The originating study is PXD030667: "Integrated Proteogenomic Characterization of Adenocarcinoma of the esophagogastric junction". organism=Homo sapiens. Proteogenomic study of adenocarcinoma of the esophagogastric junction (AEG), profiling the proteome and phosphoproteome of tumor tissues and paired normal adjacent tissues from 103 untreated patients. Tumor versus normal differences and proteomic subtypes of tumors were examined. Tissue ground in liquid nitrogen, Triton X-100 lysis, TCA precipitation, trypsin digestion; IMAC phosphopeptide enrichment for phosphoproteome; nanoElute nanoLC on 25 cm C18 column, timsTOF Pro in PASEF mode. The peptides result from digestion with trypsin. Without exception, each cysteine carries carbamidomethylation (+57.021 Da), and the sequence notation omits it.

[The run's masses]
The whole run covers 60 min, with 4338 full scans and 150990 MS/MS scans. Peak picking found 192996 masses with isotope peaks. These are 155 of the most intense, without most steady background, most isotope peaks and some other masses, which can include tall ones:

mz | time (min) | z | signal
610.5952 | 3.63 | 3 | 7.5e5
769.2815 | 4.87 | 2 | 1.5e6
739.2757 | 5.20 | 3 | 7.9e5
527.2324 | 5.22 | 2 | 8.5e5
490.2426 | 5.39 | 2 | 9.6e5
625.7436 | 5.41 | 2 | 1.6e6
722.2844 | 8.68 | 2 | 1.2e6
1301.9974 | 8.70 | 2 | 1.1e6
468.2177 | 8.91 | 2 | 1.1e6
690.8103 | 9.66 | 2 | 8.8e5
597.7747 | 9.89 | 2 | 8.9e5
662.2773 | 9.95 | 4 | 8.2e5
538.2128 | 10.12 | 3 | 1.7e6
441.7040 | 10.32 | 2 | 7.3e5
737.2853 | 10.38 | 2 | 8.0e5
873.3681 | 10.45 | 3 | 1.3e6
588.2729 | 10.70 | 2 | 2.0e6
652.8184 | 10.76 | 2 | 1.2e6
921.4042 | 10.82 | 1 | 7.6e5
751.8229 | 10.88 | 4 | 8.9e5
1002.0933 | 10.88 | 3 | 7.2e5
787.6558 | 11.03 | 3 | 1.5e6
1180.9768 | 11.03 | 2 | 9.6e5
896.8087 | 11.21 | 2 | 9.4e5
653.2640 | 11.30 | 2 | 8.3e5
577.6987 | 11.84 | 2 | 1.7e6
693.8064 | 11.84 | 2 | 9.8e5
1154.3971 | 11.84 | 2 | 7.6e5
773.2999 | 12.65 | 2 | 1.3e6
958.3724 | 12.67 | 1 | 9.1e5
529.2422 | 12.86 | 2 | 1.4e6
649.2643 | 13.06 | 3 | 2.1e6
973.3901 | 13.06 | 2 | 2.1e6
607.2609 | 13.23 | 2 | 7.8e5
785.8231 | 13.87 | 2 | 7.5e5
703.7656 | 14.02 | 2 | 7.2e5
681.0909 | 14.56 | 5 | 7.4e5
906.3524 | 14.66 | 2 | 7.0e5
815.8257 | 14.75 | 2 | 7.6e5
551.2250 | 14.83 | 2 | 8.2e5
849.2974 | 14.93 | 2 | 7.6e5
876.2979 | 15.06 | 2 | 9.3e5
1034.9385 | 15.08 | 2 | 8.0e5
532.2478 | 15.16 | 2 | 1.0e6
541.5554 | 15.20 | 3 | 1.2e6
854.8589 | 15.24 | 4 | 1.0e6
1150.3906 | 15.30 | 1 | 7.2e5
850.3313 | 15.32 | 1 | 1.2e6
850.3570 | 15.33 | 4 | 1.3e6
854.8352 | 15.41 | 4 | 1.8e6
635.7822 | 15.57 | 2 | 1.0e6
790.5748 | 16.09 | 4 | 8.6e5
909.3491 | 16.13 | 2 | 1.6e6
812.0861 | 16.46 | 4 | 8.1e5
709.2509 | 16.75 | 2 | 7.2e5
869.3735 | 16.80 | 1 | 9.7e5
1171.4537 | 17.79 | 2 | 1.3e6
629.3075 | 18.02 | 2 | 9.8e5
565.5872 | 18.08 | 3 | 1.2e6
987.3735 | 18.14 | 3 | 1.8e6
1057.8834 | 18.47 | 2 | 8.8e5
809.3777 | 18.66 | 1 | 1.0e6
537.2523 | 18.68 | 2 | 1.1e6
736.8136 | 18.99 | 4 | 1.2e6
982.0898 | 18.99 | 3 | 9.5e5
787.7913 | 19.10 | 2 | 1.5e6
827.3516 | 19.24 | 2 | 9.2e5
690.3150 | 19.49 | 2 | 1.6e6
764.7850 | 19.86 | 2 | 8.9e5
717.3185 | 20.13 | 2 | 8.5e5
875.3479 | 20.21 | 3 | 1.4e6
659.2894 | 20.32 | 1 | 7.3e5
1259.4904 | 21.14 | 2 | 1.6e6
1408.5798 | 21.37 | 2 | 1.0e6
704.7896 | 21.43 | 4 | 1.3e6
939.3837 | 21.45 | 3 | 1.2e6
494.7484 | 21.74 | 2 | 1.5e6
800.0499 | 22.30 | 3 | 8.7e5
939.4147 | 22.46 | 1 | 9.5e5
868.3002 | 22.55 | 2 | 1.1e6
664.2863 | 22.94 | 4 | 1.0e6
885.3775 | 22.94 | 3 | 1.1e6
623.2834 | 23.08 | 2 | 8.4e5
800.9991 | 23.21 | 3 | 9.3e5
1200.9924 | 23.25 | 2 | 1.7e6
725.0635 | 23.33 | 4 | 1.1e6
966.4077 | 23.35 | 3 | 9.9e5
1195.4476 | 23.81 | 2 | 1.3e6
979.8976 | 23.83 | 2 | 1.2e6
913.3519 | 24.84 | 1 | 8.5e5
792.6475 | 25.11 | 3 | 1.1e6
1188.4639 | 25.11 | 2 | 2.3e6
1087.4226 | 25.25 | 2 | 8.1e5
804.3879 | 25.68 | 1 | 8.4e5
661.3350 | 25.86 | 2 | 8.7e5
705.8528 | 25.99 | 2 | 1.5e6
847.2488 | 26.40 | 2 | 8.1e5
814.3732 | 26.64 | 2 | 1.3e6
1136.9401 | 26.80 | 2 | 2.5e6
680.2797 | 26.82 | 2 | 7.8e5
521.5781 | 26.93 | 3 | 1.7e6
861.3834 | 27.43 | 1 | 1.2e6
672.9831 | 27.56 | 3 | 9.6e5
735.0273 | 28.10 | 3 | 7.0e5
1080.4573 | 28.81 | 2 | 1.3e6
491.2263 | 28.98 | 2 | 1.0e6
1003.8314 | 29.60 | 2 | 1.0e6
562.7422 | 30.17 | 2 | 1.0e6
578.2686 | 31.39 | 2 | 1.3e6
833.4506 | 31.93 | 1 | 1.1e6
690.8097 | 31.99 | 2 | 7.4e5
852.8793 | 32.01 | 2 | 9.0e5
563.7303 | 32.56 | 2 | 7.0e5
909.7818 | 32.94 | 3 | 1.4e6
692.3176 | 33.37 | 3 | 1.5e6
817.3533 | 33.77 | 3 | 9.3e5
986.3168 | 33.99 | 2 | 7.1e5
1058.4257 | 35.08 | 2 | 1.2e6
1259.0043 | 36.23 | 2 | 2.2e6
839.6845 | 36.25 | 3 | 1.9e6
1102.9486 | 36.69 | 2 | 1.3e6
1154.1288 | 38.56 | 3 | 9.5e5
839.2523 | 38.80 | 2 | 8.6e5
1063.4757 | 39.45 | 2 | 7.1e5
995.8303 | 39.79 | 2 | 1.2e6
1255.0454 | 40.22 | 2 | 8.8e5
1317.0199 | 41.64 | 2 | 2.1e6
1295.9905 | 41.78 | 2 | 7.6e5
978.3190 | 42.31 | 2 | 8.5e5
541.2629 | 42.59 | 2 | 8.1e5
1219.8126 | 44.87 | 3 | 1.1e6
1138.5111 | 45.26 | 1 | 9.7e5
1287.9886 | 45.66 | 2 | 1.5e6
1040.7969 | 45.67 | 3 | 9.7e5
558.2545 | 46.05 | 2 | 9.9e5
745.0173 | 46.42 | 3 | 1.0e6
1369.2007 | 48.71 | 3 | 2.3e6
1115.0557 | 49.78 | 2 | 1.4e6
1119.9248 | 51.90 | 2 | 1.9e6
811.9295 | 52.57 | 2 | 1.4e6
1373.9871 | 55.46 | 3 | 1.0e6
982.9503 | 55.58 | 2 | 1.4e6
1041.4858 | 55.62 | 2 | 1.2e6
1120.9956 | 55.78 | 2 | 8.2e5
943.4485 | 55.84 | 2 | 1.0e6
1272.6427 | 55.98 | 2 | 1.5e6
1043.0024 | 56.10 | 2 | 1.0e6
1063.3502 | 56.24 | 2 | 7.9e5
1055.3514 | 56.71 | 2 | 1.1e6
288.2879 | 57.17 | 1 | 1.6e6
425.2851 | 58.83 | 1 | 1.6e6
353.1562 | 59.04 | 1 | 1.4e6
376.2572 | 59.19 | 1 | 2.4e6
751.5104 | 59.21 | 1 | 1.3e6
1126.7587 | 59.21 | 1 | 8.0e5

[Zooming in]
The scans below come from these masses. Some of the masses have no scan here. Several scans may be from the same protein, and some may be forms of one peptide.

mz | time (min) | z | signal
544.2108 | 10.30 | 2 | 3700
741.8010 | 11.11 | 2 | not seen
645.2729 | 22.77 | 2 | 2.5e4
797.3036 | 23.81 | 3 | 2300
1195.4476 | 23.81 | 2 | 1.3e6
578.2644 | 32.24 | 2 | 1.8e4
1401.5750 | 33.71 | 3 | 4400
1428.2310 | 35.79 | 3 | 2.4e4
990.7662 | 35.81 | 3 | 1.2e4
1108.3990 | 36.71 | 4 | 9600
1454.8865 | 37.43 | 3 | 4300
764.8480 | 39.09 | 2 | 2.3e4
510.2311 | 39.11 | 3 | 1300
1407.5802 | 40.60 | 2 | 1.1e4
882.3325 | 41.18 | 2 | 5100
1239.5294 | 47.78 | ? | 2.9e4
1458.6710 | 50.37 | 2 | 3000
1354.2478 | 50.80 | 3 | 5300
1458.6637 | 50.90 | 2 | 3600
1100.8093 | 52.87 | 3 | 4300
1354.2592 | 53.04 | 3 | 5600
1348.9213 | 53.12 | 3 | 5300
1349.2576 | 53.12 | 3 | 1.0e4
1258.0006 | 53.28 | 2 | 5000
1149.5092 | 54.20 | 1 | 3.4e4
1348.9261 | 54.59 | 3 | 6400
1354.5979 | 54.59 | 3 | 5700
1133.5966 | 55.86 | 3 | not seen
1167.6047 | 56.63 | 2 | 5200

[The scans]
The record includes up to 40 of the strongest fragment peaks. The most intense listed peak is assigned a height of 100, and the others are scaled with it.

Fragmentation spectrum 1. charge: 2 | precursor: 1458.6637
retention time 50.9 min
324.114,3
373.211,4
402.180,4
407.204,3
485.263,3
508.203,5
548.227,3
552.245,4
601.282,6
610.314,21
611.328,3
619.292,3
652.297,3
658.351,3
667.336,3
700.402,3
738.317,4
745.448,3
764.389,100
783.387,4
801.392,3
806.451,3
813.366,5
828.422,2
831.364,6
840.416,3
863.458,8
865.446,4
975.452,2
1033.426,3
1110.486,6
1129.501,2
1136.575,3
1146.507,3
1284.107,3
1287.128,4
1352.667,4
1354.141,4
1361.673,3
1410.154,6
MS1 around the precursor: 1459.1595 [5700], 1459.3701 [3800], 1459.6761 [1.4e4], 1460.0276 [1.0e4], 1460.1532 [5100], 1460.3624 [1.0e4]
Assigned peaks:
m/z 610.31: y6
m/z 667.34: y7
m/z 764.39: y8
m/z 863.46: y9
m/z 1136.58: y12
m/z 831.36: b8
m/z 1033.43: b10
m/z 1146.51: b11
m/z 658.35: y14-NH3 2+
m/z 601.28: int(PTSSLD)
Hits:
* EDTPTSSLDSLSS(+79.97)PSPVTTAVPGPPGPDK (low)
* EDTPTSSLDSLSSPS(+79.97)PVTTAVPGPPGPDK (very low)
* EDTPTSSLDSLS(+79.97)SPSPVTTAVPGPPGPDK (very low)
Positional isomers that this scan does not fully resolve.

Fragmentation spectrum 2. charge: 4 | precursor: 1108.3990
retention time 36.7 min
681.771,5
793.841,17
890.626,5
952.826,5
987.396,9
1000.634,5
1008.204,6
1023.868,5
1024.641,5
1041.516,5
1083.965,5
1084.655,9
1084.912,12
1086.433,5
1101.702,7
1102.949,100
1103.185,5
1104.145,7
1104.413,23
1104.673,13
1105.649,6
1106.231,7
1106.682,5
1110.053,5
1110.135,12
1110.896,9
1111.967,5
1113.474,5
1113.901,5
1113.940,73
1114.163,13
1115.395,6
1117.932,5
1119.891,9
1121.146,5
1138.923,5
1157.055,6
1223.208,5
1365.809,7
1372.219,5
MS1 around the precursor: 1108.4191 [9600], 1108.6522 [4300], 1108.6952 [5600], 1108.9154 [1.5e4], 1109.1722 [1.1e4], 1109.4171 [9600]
Assigned peaks: none
Hits: none found

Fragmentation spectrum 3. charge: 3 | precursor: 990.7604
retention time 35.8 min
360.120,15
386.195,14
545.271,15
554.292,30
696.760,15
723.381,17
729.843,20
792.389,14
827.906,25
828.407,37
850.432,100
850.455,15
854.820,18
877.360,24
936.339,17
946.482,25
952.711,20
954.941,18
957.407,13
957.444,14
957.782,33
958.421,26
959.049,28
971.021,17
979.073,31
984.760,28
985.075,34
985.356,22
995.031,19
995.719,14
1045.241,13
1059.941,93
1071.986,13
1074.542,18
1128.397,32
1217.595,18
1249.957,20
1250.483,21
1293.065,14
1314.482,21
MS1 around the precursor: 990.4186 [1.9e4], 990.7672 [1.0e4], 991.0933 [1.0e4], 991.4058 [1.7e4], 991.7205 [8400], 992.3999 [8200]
Assigned peaks:
m/z 946.48: y8
m/z 1074.54: y9
m/z 954.94: y17 2+
m/z 1071.99: y19 2+
m/z 854.82: b15 2+
m/z 1249.96: b22 2+
m/z 984.76: prec-H2O 3+
m/z 985.08: prec-NH3 3+
Hits:
* RSSS(+79.97)NESFSSNQSTESTQDEETLALR (very low)
* RSSSNES(+79.97)FSSNQSTESTQDEETLALR (very low)
* RSS(+79.97)SNESFSSNQSTESTQDEETLALR (very low)
* RS(+79.97)SSNESFSSNQSTESTQDEETLALR (very low)
Positional isomers that this scan does not fully resolve.

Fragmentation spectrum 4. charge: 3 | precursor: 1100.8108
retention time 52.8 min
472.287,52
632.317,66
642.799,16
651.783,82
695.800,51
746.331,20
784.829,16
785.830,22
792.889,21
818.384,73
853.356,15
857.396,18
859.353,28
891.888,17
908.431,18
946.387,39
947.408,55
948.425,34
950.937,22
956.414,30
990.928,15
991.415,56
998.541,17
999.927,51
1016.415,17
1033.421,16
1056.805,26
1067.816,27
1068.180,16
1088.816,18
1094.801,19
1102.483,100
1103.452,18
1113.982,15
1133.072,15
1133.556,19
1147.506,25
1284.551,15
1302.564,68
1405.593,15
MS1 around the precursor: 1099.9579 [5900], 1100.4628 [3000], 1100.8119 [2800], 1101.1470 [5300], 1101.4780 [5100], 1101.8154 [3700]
Assigned peaks:
m/z 472.29: y4
m/z 632.32: y5
m/z 818.38: y7
m/z 947.41: y8
m/z 1302.56: y11
m/z 651.78: y11 2+
m/z 948.43: y16 2+
m/z 859.35: b7
m/z 946.39: b8
m/z 1033.42: b9
m/z 1405.59: b13
m/z 784.83: b14 2+
m/z 956.41: b17 2+
m/z 999.93: b18 2+
m/z 1284.55: y11-H2O
m/z 950.94: b18-H3PO4 2+
m/z 990.93: b18-H2O 2+
m/z 991.42: b18-NH3 2+
m/z 1094.80: prec-H2O 3+
Hits:
* KISS(+79.97)ESFSSLGSDYLETSPEEEGECPLSR (very low)
* KIS(+79.97)SESFSSLGSDYLETSPEEEGECPLSR (very low)
* KISSES(+79.97)FSSLGSDYLETSPEEEGECPLSR (very low)
* KISSESFS(+79.97)SLGSDYLETSPEEEGECPLSR (very low)
Positional isomers that this scan does not fully resolve.

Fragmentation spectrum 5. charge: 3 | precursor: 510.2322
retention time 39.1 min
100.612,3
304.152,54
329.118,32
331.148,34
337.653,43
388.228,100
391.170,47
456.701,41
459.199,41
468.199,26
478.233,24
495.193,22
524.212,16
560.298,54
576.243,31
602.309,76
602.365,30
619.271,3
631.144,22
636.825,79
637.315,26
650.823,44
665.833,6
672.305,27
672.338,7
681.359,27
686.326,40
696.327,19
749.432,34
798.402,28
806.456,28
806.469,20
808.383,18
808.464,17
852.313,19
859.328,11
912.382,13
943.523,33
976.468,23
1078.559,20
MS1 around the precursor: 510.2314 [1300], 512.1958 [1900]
Assigned peaks:
m/z 388.23: y3
m/z 602.37: y5
m/z 749.43: y6
m/z 806.46: y7
m/z 943.52: y8
m/z 602.31: y10 2+
m/z 636.83: y11-H3PO4 2+
m/z 672.34: y12-H3PO4 2+
Hits:
* SAS(+79.97)PYHGFTIVNR (high)

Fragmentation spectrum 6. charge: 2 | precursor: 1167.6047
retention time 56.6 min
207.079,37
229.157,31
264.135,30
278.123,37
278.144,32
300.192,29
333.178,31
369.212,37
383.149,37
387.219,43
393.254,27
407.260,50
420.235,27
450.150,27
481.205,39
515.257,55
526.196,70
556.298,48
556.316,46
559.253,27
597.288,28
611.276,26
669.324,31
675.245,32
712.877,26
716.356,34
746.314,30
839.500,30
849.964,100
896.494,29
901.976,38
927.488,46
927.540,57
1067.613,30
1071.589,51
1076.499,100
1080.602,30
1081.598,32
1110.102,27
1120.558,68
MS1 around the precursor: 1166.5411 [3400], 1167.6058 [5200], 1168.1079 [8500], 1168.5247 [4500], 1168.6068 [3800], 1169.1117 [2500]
Assigned peaks:
m/z 556.32: y5
m/z 839.50: y8
m/z 1067.61: y10
m/z 927.54: y18 2+
Hits:
* T(+79.97)PDSPPTPAPLLLDLGIPVGQR (low)
* TPDS(+79.97)PPTPAPLLLDLGIPVGQR (very low)
Positional isomers that this scan does not fully resolve.

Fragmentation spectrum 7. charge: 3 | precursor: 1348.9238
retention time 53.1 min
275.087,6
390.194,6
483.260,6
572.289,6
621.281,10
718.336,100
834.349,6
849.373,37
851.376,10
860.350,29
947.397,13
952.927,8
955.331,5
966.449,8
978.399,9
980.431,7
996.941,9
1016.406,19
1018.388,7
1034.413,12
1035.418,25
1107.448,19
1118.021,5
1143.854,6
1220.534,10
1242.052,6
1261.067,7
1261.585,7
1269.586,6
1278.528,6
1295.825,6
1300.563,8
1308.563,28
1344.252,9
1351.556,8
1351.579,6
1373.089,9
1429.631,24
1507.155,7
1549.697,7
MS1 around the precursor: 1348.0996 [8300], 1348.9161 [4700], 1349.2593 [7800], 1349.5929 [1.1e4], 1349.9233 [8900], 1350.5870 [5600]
Assigned peaks:
m/z 390.19: y3
m/z 621.28: y6
m/z 718.34: y7
m/z 849.37: y8
m/z 978.40: y9
m/z 1107.45: y10
m/z 1220.53: y11
m/z 1308.56: y24 2+
m/z 1549.70: y29 2+
m/z 860.35: b8
m/z 947.40: b9
m/z 1034.41: b10
m/z 1429.63: b14
m/z 952.93: y18-H3PO4 2+
m/z 1016.41: b10-H2O
Hits:
* NQMGDSNISSPGLQPSTQLSNLGS(+79.97)TETLEEMPSGSQDK (very low)
* NQMGDSNISSPGLQPSTQLSNLGST(+79.97)ETLEEMPSGSQDK (very low)
* NQMGDSNISSPGLQPSTQLSNLGSTET(+79.97)LEEMPSGSQDK (very low)
* NQMGDSNISSPGLQPSTQLS(+79.97)NLGSTETLEEMPSGSQDK (very low)
Positional isomers that this scan does not fully resolve.

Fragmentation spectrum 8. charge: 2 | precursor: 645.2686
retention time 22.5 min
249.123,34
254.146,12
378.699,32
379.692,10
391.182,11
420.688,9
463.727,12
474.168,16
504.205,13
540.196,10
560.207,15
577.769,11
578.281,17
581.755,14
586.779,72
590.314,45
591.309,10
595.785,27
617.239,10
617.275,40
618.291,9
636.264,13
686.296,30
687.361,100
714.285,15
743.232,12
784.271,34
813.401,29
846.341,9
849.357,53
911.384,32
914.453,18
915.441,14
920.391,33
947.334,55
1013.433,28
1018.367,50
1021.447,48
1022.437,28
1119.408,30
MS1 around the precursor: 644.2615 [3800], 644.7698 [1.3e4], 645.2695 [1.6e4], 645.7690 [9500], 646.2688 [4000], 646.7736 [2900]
Assigned peaks:
m/z 391.18: y3
m/z 617.28: y5
m/z 784.27: y6
m/z 947.33: y7
m/z 474.17: y7 2+
m/z 1018.37: y8
m/z 1119.41: y9
m/z 560.21: y9 2+
m/z 686.30: y6-H3PO4
m/z 849.36: y7-H3PO4
m/z 920.39: y8-H3PO4
m/z 1021.45: y9-H3PO4
m/z 254.15: b3-H2O
m/z 636.26: prec-H2O 2+
Hits:
* AVTAYS(+79.97)PEDEK (very high)

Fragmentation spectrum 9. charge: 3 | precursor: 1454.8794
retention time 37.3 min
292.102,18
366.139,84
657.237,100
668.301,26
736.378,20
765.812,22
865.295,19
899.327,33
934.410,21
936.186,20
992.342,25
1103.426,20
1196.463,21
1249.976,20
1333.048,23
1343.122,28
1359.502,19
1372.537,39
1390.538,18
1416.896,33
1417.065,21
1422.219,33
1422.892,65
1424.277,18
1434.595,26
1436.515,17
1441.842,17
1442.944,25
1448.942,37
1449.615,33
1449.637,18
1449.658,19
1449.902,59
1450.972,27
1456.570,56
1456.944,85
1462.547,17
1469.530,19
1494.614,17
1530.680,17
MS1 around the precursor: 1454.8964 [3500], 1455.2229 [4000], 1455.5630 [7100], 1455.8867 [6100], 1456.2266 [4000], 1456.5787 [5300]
Assigned peaks: none
Hits: no confident match

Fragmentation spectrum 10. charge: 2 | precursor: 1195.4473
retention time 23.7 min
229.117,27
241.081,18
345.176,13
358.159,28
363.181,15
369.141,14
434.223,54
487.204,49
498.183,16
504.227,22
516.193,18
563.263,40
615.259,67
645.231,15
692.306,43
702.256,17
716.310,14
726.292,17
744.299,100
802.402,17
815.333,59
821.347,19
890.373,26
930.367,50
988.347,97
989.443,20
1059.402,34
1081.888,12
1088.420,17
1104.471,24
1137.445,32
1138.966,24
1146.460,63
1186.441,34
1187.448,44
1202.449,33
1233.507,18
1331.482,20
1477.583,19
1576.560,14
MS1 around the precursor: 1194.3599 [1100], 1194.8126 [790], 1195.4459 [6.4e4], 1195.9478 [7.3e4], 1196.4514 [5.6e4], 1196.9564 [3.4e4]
Assigned peaks:
m/z 363.18: y3
m/z 434.22: y4
m/z 563.26: y5
m/z 692.31: y6
m/z 821.35: y7
m/z 988.35: y8
m/z 1202.45: y10
m/z 1331.48: y11
m/z 229.12: b2
m/z 358.16: b3
m/z 487.20: b4
m/z 615.26: b5
m/z 744.30: b6
m/z 815.33: b7
m/z 930.37: b8
m/z 1059.40: b9
m/z 345.18: y3-H2O
m/z 890.37: y8-H3PO4
m/z 989.44: y9-H3PO4
m/z 1104.47: y10-H3PO4
m/z 1233.51: y11-H3PO4
m/z 1477.58: y13-H3PO4
m/z 726.29: b6-H2O
m/z 716.31: a6
m/z 1146.46: prec-H3PO4 2+
m/z 1186.44: prec-H2O 2+
m/z 516.19: int(EEEQ)
Hits:
* VEEEQEADEEDVS(+79.97)EEEAESK (very high)

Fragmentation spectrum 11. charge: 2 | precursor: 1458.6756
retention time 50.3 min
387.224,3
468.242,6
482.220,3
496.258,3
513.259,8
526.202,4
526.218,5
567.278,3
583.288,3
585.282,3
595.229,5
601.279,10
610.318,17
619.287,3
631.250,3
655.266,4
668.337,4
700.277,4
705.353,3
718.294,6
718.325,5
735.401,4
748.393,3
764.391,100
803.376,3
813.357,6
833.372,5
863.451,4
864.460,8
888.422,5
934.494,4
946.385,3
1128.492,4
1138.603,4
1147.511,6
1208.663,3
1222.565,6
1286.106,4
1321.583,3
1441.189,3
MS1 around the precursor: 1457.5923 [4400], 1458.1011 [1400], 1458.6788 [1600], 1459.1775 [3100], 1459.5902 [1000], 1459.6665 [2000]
Assigned peaks:
m/z 513.26: y5
m/z 610.32: y6
m/z 764.39: y8
m/z 863.45: y9
m/z 934.49: y10
m/z 1286.11: y26 2+
m/z 631.25: b6
m/z 718.29: b7
m/z 946.39: b9
m/z 526.22: b5-H2O
m/z 700.28: b7-H2O
m/z 813.36: b8-H2O
m/z 1128.49: b11-H2O
m/z 601.28: int(PTSSLD)
Hits:
* EDTPTSSLDSLSS(+79.97)PSPVTTAVPGPPGPDK (very low)
* EDTPTSSLDSLSSPS(+79.97)PVTTAVPGPPGPDK (very low)
* EDTPTSSLDSLSSPSPVT(+79.97)TAVPGPPGPDK (very low)
* EDTPTSSLDSLSSPSPVTT(+79.97)AVPGPPGPDK (very low)
Positional isomers that this scan does not fully resolve.

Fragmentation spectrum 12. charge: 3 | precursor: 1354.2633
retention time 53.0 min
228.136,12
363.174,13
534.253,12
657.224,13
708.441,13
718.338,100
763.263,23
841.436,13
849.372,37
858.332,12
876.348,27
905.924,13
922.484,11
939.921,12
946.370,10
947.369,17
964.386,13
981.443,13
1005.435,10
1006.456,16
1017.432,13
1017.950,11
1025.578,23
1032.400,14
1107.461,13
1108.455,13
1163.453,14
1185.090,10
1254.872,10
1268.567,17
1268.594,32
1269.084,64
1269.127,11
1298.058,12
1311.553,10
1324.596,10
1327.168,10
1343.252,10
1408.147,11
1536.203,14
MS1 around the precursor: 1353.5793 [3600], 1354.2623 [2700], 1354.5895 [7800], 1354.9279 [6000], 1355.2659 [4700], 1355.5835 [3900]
Assigned peaks:
m/z 534.25: y5
m/z 718.34: y7
m/z 849.37: y8
m/z 1107.46: y10
m/z 1005.44: y19 2+
m/z 1268.59: y24 2+
m/z 763.26: b7
m/z 876.35: b8
m/z 858.33: b8-H2O
m/z 946.37: b9-NH3
m/z 1032.40: b10-H3PO4
m/z 1108.46: y10 isotope
Hits:
* NQM(+15.99)GDSNISS(+79.97)PGLQPSTQLSNLGSTETLEEMPSGSQDK (low)

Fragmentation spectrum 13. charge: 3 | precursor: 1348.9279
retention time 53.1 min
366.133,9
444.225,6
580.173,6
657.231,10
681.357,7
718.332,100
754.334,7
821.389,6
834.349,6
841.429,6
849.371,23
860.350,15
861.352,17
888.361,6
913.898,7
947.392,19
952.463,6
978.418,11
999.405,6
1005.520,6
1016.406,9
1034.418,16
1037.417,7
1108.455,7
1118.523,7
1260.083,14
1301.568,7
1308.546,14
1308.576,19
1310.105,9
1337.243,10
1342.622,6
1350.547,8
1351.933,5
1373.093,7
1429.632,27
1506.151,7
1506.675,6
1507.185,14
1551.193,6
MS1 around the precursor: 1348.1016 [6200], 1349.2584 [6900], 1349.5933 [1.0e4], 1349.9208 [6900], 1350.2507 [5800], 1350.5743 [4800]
Assigned peaks:
m/z 718.33: y7
m/z 849.37: y8
m/z 978.42: y9
m/z 888.36: y16 2+
m/z 1308.58: y24 2+
m/z 1506.15: y28 2+
m/z 860.35: b8
m/z 947.39: b9
m/z 1034.42: b10
m/z 1301.57: b13
m/z 1429.63: b14
m/z 1016.41: b10-H2O
Hits:
* NQMGDSNISSPGLQPSTQLSNLGSTET(+79.97)LEEMPSGSQDK (very low)
* NQMGDSNISSPGLQPSTQLSNLGS(+79.97)TETLEEMPSGSQDK (very low)
* NQMGDSNISSPGLQPSTQLSNLGST(+79.97)ETLEEMPSGSQDK (very low)
Positional isomers that this scan does not fully resolve.

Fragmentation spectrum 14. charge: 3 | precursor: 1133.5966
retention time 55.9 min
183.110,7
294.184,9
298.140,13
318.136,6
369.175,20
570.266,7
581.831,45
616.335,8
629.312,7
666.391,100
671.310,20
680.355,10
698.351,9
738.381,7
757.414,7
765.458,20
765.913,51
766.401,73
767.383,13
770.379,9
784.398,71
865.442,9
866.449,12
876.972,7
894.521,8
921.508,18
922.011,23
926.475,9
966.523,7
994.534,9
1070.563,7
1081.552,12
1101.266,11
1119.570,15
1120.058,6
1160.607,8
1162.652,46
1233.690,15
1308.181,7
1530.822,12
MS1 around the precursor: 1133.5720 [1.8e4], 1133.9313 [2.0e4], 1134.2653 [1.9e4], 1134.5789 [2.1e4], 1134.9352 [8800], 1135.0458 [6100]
Assigned peaks:
m/z 666.39: y6
m/z 765.46: y7
m/z 1162.65: y11
m/z 581.83: y11 2+
m/z 1233.69: y12
m/z 1530.82: y15
m/z 765.91: y15 2+
m/z 921.51: y18 2+
m/z 1308.18: y25 2+
m/z 570.27: b5
m/z 671.31: b6
m/z 784.40: b7
m/z 994.53: b9
m/z 1160.61: b11-H2O
m/z 770.38: b14-H2O 2+
m/z 298.14: int(PAE)
m/z 369.18: int(PAEA)
m/z 922.01: y18 2+ isotope
Hits:
* HAPTYTIPLSPVLS(+79.97)PTLPAEAPTAQVPPSLPR (moderate)
* HAPTYTIPLS(+79.97)PVLSPTLPAEAPTAQVPPSLPR (very low)
Positional isomers that this scan does not fully resolve.

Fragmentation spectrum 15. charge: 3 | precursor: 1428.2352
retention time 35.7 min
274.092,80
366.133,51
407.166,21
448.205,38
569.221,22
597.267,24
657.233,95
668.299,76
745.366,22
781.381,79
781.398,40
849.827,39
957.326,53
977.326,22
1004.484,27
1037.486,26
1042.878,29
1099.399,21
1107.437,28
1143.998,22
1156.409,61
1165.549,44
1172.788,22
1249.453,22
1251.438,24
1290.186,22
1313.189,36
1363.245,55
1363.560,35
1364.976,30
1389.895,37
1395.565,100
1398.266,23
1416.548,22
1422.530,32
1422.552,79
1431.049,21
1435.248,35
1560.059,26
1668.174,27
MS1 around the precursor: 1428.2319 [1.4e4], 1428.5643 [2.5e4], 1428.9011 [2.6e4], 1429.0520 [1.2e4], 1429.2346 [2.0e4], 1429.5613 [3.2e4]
Assigned peaks:
m/z 448.21: y4
m/z 1004.48: y9
m/z 1099.40: y19 2+
m/z 1156.41: y21 2+
m/z 1249.45: y23 2+
m/z 597.27: b5
m/z 668.30: b6
m/z 781.38: b7
m/z 1037.49: b9
m/z 1165.55: b10
m/z 849.83: y15-H3PO4 2+
m/z 1107.44: y21-H3PO4 2+
m/z 1395.57: prec-H3PO4 3+
m/z 1422.55: prec-NH3 3+
Hits:
* FTGYQAIQQQSSSETEGEGGNTADAS(+79.97)S(+79.97)EEEGDRVEEDGK (high)

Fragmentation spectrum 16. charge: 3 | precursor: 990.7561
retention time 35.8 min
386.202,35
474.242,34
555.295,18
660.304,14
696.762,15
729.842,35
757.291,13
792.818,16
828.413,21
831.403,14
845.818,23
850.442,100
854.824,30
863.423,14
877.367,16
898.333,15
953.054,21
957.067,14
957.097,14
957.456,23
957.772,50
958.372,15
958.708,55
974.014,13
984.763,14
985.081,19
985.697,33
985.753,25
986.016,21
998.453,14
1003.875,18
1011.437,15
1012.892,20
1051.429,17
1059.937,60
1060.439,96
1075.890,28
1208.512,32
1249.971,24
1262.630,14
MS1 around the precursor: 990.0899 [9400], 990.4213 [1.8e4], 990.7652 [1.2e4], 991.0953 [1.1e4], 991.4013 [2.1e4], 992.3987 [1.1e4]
Assigned peaks:
m/z 1262.63: y11
m/z 998.45: y18 2+
m/z 854.82: b15 2+
m/z 898.33: b16 2+
m/z 1012.89: b18 2+
m/z 1249.97: b22 2+
m/z 877.37: b8-H3PO4
m/z 1051.43: b10-H3PO4
m/z 845.82: b15-H2O 2+
m/z 1003.88: b18-H2O 2+
m/z 984.76: prec-H2O 3+
m/z 985.08: prec-NH3 3+
Hits:
* RSSS(+79.97)NESFSSNQSTESTQDEETLALR (very low)
* RSSSNES(+79.97)FSSNQSTESTQDEETLALR (very low)
* RSS(+79.97)SNESFSSNQSTESTQDEETLALR (very low)
* RS(+79.97)SSNESFSSNQSTESTQDEETLALR (very low)
Positional isomers that this scan does not fully resolve.

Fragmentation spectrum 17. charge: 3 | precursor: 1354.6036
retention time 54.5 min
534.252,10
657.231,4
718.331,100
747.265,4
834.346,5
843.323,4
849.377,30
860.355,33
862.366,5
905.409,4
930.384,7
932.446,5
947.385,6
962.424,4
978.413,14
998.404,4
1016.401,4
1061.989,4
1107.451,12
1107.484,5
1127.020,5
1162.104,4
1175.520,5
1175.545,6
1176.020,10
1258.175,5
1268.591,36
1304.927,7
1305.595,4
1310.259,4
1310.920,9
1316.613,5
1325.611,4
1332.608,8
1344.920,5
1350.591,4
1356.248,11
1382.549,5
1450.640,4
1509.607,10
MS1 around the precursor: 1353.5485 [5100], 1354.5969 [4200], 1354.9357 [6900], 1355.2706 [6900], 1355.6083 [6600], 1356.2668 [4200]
Assigned peaks:
m/z 534.25: y5
m/z 718.33: y7
m/z 849.38: y8
m/z 978.41: y9
m/z 1107.45: y10
m/z 1450.64: y13
m/z 1061.99: y20 2+
m/z 1268.59: y24 2+
m/z 1332.61: y25 2+
Hits:
* NQM(+15.99)GDSNISS(+79.97)PGLQPSTQLSNLGSTETLEEMPSGSQDK via the M+1 peak (very low)
* NQM(+15.99)GDSNIS(+79.97)SPGLQPSTQLSNLGSTETLEEMPSGSQDK via the M+1 peak (very low)
* NQM(+15.99)GDS(+79.97)NISSPGLQPSTQLSNLGSTETLEEMPSGSQDK via the M+1 peak (very low)
Positional isomers that this scan does not fully resolve.

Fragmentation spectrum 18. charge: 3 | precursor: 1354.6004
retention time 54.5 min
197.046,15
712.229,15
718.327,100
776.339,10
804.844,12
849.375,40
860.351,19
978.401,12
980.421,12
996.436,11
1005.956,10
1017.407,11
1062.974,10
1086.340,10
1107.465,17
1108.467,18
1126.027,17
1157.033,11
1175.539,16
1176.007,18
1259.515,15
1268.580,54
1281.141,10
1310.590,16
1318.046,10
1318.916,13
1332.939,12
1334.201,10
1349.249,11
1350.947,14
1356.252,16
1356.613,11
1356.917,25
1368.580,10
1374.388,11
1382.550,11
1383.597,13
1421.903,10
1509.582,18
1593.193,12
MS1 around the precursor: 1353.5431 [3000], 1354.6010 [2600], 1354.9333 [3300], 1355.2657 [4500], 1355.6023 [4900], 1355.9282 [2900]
Assigned peaks:
m/z 718.33: y7
m/z 849.38: y8
m/z 978.40: y9
m/z 1107.47: y10
m/z 776.34: y14 2+
m/z 1126.03: y21 2+
m/z 1268.58: y24 2+
m/z 1593.19: y30 2+
m/z 996.44: y19-H2O 2+
m/z 1108.47: y10 isotope
Hits:
* NQM(+15.99)GDSNISS(+79.97)PGLQPSTQLSNLGSTETLEEMPSGSQDK via the M+1 peak (very low)
* NQM(+15.99)GDSNIS(+79.97)SPGLQPSTQLSNLGSTETLEEMPSGSQDK via the M+1 peak (very low)
Positional isomers that this scan does not fully resolve.

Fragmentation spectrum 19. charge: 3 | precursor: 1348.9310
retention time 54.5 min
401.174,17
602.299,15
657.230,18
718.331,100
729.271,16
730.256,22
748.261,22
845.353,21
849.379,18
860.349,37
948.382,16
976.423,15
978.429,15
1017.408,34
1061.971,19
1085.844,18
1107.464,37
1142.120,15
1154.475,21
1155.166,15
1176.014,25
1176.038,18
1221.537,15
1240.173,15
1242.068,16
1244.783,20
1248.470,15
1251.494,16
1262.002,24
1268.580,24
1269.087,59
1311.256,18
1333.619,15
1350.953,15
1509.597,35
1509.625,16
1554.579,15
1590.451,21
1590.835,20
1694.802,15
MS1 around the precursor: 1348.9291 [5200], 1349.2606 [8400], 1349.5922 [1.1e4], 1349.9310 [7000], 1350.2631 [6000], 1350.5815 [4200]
Assigned peaks:
m/z 718.33: y7
m/z 849.38: y8
m/z 978.43: y9
m/z 1107.46: y10
m/z 1268.58: y24 2+
m/z 860.35: b8
m/z 1509.60: b14
m/z 729.27: b7-H2O
m/z 730.26: b7-NH3
m/z 1269.09: y24 2+ isotope
Hits:
* NQMGDSNISS(+79.97)PGLQPSTQLSNLGSTETLEEMPSGSQDK (low)
* NQMGDSNIS(+79.97)SPGLQPSTQLSNLGSTETLEEMPSGSQDK (very low)
Positional isomers that this scan does not fully resolve.

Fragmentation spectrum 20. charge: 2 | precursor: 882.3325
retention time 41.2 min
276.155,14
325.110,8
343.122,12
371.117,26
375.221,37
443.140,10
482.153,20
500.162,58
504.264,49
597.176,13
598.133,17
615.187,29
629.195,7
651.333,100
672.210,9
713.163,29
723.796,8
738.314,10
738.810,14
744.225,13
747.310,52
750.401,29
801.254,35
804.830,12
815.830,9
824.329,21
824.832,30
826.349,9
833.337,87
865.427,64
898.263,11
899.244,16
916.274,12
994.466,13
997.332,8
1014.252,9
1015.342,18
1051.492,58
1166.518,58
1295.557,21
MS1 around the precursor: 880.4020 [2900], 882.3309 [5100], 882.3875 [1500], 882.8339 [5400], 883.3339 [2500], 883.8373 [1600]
Assigned peaks:
m/z 276.16: y2
m/z 375.22: y3
m/z 504.26: y4
m/z 651.33: y5
m/z 750.40: y6
m/z 865.43: y7
m/z 994.47: y8
m/z 1051.49: y9
m/z 1166.52: y10
m/z 1295.56: y11
m/z 598.13: b5
m/z 713.16: b6
m/z 1014.25: b9
m/z 747.31: y13-H3PO4 2+
m/z 804.83: y14-H3PO4 2+
m/z 371.12: b4-H3PO4
m/z 500.16: b5-H3PO4
m/z 615.19: b6-H3PO4
m/z 672.21: b7-H3PO4
m/z 801.25: b8-H3PO4
m/z 916.27: b9-H3PO4
m/z 1015.34: b10-H3PO4
m/z 833.34: prec-H3PO4 2+
Hits:
* GDS(+79.97)EEDGEDVFEVEK (very high)

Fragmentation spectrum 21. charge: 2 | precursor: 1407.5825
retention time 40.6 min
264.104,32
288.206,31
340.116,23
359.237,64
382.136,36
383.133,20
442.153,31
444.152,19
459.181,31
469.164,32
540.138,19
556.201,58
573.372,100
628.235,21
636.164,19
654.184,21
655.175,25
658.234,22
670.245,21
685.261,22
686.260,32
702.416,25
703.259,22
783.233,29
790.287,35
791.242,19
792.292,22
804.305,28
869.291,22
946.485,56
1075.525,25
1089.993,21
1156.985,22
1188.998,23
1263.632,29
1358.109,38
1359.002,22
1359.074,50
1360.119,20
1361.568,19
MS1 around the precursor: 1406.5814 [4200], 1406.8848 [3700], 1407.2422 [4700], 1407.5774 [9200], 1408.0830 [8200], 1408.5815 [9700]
Assigned peaks:
m/z 288.21: y2
m/z 359.24: y3
m/z 573.37: y5
m/z 702.42: y6
m/z 946.49: y8
Hits:
* SSSNESFSSNQSTES(+79.97)TQDEETLALR (very low)
* SSSNESFSSNQSTEST(+79.97)QDEETLALR (very low)
* S(+79.97)SSNESFSSNQSTESTQDEETLALR (very low)
Positional isomers that this scan does not fully resolve.

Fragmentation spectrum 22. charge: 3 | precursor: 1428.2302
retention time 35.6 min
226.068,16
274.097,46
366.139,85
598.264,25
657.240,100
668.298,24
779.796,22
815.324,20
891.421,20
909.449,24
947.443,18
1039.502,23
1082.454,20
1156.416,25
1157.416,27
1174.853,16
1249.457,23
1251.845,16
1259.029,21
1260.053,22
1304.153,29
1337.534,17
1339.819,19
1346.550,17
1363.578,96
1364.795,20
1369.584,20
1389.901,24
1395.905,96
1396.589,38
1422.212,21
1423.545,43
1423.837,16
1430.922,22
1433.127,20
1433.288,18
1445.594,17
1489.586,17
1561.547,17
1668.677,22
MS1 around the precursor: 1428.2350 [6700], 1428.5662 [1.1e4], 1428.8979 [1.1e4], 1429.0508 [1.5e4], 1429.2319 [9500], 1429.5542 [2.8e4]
Assigned peaks:
m/z 947.44: y8
m/z 779.80: y13 2+
m/z 1156.42: y21 2+
m/z 1249.46: y23 2+
m/z 668.30: b6
m/z 909.45: b8
m/z 1423.55: y27-H3PO4 2+
m/z 891.42: b8-H2O
m/z 1422.21: prec-H2O 3+
Hits:
* FTGYQAIQQQSSSETEGEGGNTADAS(+79.97)S(+79.97)EEEGDRVEEDGK (very low)
* FTGYQAIQQQSSSETEGEGGNT(+79.97)ADASS(+79.97)EEEGDRVEEDGK (very low)
* FTGYQAIQQQSSSETEGEGGNT(+79.97)ADAS(+79.97)SEEEGDRVEEDGK (very low)
Positional isomers that this scan does not fully resolve.

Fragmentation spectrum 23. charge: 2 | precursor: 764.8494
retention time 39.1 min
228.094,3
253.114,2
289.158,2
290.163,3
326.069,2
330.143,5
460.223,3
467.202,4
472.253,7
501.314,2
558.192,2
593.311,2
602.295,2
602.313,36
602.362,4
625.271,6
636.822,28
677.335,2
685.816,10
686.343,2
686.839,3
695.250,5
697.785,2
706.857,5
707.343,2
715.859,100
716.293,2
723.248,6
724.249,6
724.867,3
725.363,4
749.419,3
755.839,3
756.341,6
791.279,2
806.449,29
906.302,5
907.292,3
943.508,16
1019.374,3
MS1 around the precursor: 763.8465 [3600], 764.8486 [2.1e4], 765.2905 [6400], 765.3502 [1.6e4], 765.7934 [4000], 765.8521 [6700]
Same neutral mass as scan 5, at another charge and at about the same time. The peaks in common include that scan's y5, y6, y7, y8 and y10 2+.
Assigned peaks:
m/z 289.16: y2
m/z 501.31: y4
m/z 602.36: y5
m/z 749.42: y6
m/z 806.45: y7
m/z 943.51: y8
m/z 472.25: y8 2+
m/z 602.31: y10 2+
m/z 685.82: y11 2+
m/z 326.07: b3
m/z 723.25: b6
m/z 593.31: y10-H2O 2+
m/z 636.82: y11-H3PO4 2+
m/z 228.09: b3-H3PO4
m/z 625.27: b6-H3PO4
m/z 695.25: a6
m/z 715.86: prec-H3PO4 2+
m/z 755.84: prec-H2O 2+
m/z 756.34: prec-NH3 2+
Hits:
* SAS(+79.97)PYHGFTIVNR (very high)

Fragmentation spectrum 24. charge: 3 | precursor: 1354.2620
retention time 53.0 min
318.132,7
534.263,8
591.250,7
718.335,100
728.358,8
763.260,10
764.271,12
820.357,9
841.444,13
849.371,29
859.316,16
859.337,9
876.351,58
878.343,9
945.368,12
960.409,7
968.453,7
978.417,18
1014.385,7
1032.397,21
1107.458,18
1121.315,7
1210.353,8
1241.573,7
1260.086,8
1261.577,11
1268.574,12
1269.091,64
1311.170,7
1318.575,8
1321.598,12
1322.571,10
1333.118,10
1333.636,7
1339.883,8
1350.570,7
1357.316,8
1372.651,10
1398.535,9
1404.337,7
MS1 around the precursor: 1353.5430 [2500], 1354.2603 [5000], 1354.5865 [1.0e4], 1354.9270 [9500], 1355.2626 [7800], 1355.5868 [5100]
Assigned peaks:
m/z 718.34: y7
m/z 849.37: y8
m/z 978.42: y9
m/z 1107.46: y10
m/z 1321.60: y12
m/z 1268.57: y24 2+
m/z 763.26: b7
m/z 876.35: b8
m/z 960.41: y9-H2O
m/z 1260.09: y24-NH3 2+
m/z 859.32: b8-NH3
m/z 945.37: b9-H2O
m/z 1032.40: b10-H3PO4
Hits:
* NQM(+15.99)GDSNISS(+79.97)PGLQPSTQLSNLGSTETLEEMPSGSQDK (low)
* NQM(+15.99)GDSNIS(+79.97)SPGLQPSTQLSNLGSTETLEEMPSGSQDK (very low)
Positional isomers that this scan does not fully resolve.

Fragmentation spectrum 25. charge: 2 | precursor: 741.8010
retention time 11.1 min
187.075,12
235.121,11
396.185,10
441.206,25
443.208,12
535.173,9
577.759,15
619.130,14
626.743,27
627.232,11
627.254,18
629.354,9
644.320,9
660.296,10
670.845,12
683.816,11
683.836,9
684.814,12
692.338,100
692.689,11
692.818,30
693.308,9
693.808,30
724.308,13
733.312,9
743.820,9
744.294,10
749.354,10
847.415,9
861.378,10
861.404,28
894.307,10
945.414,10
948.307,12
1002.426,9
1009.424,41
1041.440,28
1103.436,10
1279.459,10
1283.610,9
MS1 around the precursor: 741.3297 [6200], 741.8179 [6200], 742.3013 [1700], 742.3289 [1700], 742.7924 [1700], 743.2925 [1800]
Assigned peaks:
m/z 861.40: y9
m/z 626.74: y12 2+
m/z 535.17: b4
m/z 1279.46: b12
m/z 660.30: y7-NH3
m/z 577.76: y12-H3PO4 2+
m/z 692.82: prec-H3PO4 2+
Hits:
* VMHS(+79.97)SPSSPSSDGK (moderate)
* VMHSS(+79.97)PSSPSSDGK (very low)
Positional isomers that this scan does not fully resolve.

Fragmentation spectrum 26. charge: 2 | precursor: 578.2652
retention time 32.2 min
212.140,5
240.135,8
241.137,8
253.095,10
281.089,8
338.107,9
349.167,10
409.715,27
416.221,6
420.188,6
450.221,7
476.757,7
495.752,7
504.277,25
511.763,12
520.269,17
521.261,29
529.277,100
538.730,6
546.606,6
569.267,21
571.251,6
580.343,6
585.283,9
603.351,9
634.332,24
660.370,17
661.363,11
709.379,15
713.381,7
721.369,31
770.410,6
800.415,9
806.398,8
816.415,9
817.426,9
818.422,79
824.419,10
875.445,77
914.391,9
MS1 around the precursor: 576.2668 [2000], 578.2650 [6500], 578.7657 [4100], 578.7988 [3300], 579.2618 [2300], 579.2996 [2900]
Assigned peaks:
m/z 349.17: y3
m/z 450.22: y4
m/z 521.26: y5
m/z 634.33: y6
m/z 721.37: y7
m/z 818.42: y8
m/z 409.72: y8 2+
m/z 875.45: y9
m/z 281.09: b2
m/z 338.11: b3
m/z 800.42: y8-H2O
m/z 240.14: b3-H3PO4
m/z 709.38: b8-H3PO4
m/z 824.42: b9-H3PO4
m/z 476.76: b10-H3PO4 2+
m/z 253.10: a2
m/z 529.28: prec-H3PO4 2+
m/z 569.27: prec-H2O 2+
m/z 585.28: int(PSLATD)
Hits:
* S(+79.97)LGPSLATDKS (very high)

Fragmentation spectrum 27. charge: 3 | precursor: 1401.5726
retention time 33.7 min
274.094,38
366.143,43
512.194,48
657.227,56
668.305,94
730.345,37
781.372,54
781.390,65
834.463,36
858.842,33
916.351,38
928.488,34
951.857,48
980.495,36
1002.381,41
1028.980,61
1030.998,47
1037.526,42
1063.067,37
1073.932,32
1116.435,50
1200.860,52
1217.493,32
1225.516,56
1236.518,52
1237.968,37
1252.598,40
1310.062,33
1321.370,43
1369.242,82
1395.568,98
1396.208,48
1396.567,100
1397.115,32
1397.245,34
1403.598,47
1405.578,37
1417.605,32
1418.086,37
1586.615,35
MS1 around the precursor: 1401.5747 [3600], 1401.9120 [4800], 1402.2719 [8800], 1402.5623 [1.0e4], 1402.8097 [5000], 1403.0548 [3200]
Assigned peaks:
m/z 858.84: y15 2+
m/z 916.35: y16 2+
m/z 951.86: y17 2+
m/z 1002.38: y18 2+
m/z 1116.44: y21 2+
m/z 668.31: b6
m/z 781.39: b7
m/z 1252.60: b11
m/z 1395.57: prec-H2O 3+
Hits:
* FTGYQAIQQQSSSETEGEGGNTADASS(+79.97)EEEGDRVEEDGK (very low)
* FTGYQAIQQQSSSETEGEGGNTADAS(+79.97)SEEEGDRVEEDGK (very low)
Positional isomers that this scan does not fully resolve.

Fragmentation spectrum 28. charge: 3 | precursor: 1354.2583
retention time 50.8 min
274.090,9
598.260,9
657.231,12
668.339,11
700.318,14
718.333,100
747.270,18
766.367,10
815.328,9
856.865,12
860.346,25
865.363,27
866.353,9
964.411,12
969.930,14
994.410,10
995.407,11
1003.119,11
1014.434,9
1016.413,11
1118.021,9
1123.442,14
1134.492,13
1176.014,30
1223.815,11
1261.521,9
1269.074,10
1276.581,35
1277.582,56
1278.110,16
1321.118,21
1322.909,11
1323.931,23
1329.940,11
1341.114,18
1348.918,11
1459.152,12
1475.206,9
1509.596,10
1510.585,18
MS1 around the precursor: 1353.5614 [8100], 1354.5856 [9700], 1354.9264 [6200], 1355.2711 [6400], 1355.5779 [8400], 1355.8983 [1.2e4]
Assigned peaks:
m/z 718.33: y7
m/z 865.36: y8
m/z 994.41: y9
m/z 1123.44: y10
m/z 969.93: y18 2+
m/z 1276.58: y24 2+
m/z 747.27: b7
m/z 860.35: b8
m/z 1509.60: b14
m/z 700.32: y7-H2O
m/z 1176.01: y22-NH3 2+
m/z 1016.41: b10-H3PO4
m/z 995.41: y9 isotope
Hits:
* NQMGDSNISS(+79.97)PGLQPSTQLSNLGSTETLEEM(+15.99)PSGSQDK (low)
* NQMGDSNIS(+79.97)SPGLQPSTQLSNLGSTETLEEM(+15.99)PSGSQDK (very low)
Positional isomers that this scan does not fully resolve.

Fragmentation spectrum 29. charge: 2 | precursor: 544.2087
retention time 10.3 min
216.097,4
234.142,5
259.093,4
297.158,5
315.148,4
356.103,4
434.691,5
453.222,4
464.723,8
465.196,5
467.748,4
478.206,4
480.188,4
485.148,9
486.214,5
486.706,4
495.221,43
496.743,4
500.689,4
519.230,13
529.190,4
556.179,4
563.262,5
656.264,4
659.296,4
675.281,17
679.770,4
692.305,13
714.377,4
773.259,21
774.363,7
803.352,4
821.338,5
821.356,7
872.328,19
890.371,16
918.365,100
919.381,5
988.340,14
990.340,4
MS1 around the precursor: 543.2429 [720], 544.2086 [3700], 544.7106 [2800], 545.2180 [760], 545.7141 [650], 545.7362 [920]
Against scan 10, the neutral mass is about 1302.48 Da lighter. Recurring here: that scan's y5, y6, y7 and y8.
Assigned peaks:
m/z 234.14: y2
m/z 563.26: y5
m/z 692.31: y6
m/z 821.36: y7
m/z 988.34: y8
m/z 675.28: y6-NH3
m/z 890.37: y8-H3PO4
m/z 495.22: prec-H3PO4 2+
Hits:
* VS(+79.97)EEEAESK (very high)

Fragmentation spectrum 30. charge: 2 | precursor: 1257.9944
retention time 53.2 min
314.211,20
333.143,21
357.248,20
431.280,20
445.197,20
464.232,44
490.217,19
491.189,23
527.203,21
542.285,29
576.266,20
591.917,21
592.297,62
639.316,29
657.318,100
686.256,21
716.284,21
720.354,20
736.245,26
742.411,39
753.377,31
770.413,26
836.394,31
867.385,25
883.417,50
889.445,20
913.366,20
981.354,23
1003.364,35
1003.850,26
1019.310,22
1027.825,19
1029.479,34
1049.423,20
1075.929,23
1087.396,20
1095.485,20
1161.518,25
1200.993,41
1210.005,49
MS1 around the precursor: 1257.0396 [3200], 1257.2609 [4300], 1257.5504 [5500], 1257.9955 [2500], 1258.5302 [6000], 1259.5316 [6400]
Assigned peaks:
m/z 464.23: y4
m/z 592.30: y5
m/z 720.35: y6
m/z 314.21: b3
m/z 542.29: b5
m/z 657.32: b6
m/z 770.41: b7
m/z 686.26: y12-H3PO4 2+
m/z 639.32: b6-H2O
m/z 753.38: b7-NH3
m/z 1029.48: b9-NH3
m/z 742.41: a7
Hits:
* LSLNNDIFEANS(+79.97)DS(+79.97)DQQSETK (high)

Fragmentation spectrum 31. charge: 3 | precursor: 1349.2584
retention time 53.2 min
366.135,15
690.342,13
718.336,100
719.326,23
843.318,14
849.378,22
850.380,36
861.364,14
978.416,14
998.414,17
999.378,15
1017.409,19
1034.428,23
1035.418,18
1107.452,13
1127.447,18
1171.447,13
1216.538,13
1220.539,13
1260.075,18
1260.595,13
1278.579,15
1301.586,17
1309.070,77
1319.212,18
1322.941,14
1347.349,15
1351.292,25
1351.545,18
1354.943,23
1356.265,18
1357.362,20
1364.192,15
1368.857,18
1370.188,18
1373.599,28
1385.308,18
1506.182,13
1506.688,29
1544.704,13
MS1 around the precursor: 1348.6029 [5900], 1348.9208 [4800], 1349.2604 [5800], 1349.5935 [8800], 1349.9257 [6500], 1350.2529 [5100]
Assigned peaks:
m/z 718.34: y7
m/z 849.38: y8
m/z 978.42: y9
m/z 1107.45: y10
m/z 1220.54: y11
m/z 1309.07: y24 2+
m/z 1506.69: y28 2+
m/z 1034.43: b10
m/z 1301.59: b13
m/z 1260.08: y24-H3PO4 2+
m/z 1544.70: y30-H3PO4 2+
m/z 843.32: b8-NH3
m/z 1017.41: b10-NH3
m/z 1171.45: b12-NH3
Hits:
* NQMGDSNISSPGLQPSTQLSN(+0.98)LGS(+79.97)TETLEEMPSGSQDK (low)
* NQMGDSNISSPGLQPSTQ(+0.98)LSNLGS(+79.97)TETLEEMPSGSQDK (very low)

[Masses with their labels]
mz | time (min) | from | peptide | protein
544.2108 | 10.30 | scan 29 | VS(+79.97)EEEAESK | TMX1
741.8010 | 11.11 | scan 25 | VMHS(+79.97)SPSSPSSDGK (site uncertain) | OSBP2
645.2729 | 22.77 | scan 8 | AVTAYS(+79.97)PEDEK | KIAA0513
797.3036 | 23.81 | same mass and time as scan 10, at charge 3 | VEEEQEADEEDVS(+79.97)EEEAESK | TMX1
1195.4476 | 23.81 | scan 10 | VEEEQEADEEDVS(+79.97)EEEAESK | TMX1
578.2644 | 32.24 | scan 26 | S(+79.97)LGPSLATDKS | TMX1
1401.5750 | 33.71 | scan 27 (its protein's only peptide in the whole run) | FTGYQAIQQQSSSETEGEGGNTADASS(+79.97)EEEGDRVEEDGK (only a guess) | HDGFL3, if the peptide is right (rests on one peptide)
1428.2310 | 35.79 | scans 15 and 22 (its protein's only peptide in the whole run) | FTGYQAIQQQSSSETEGEGGNTADAS(+79.97)S(+79.97)EEEGDRVEEDGK | HDGFL3 (rests on one peptide)
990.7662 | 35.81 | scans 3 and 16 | RSSS(+79.97)NESFSSNQSTESTQDEETLALR (only a guess) | KIAA0513, if the peptide is right
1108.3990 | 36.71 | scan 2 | unlabelled | -
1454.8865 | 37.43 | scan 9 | unlabelled | -
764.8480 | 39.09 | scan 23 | SAS(+79.97)PYHGFTIVNR | DCP1A
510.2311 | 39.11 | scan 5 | SAS(+79.97)PYHGFTIVNR | DCP1A
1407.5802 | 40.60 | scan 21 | SSSNESFSSNQSTES(+79.97)TQDEETLALR (only a guess) | KIAA0513, if the peptide is right
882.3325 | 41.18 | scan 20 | GDS(+79.97)EEDGEDVFEVEK | MPHOSPH8
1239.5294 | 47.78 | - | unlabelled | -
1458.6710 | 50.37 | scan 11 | EDTPTSSLDSLSS(+79.97)PSPVTTAVPGPPGPDK (only a guess) | ARHGAP10, if the peptide is right
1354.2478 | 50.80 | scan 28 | NQMGDSNISS(+79.97)PGLQPSTQLSNLGSTETLEEM(+15.99)PSGSQDK (only a guess) | DCP1A, if the peptide is right
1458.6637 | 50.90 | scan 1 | EDTPTSSLDSLSS(+79.97)PSPVTTAVPGPPGPDK (site uncertain) | ARHGAP10
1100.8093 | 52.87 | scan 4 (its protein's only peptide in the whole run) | KISS(+79.97)ESFSSLGSDYLETSPEEEGECPLSR (only a guess) | GUCY1A2, if the peptide is right (rests on one peptide)
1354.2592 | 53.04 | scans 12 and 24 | NQM(+15.99)GDSNISS(+79.97)PGLQPSTQLSNLGSTETLEEMPSGSQDK (only a guess) | DCP1A, if the peptide is right
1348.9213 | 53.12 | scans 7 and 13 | NQMGDSNISSPGLQPSTQLSNLGS(+79.97)TETLEEMPSGSQDK (only a guess) | DCP1A, if the peptide is right
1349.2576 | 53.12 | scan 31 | NQMGDSNISSPGLQPSTQLSN(+0.98)LGS(+79.97)TETLEEMPSGSQDK (only a guess) | DCP1A, if the peptide is right
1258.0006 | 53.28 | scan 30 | LSLNNDIFEANS(+79.97)DS(+79.97)DQQSETK | MPHOSPH8
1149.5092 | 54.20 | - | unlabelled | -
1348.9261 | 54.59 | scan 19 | NQMGDSNISS(+79.97)PGLQPSTQLSNLGSTETLEEMPSGSQDK (uncertain) | DCP1A, if the peptide is right
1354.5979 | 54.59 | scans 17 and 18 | NQM(+15.99)GDSNISS(+79.97)PGLQPSTQLSNLGSTETLEEMPSGSQDK via the M+1 peak (only a guess) | DCP1A, if the peptide is right
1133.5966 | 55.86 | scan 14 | HAPTYTIPLSPVLS(+79.97)PTLPAEAPTAQVPPSLPR (site uncertain) | DCP1A
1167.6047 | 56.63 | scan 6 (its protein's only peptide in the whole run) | T(+79.97)PDSPPTPAPLLLDLGIPVGQR (only a guess) | MAP3K11, if the peptide is right (rests on one peptide)

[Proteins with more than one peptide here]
- Scans 5, 14 and 23: 2 peptides of mRNA-decapping enzyme 1A (DCP1A, Q9NPI6). These scans cover residues 60-72 and 306-337 of its 582 residues. Scans 7, 12, 13, 17, 18, 19, 24, 28 and 31 may belong here too.
- Scans 10, 26 and 29: 3 peptides of Thioredoxin-related transmembrane protein 1 (TMX1, Q9H3N1). These scans cover residues 235-254 and 270-280 of its 280 residues.
- Scans 20 and 30: 2 peptides of M-phase phosphoprotein 8 (MPHOSPH8, Q99549). These scans cover residues 49-63 and 125-145 of its 860 residues.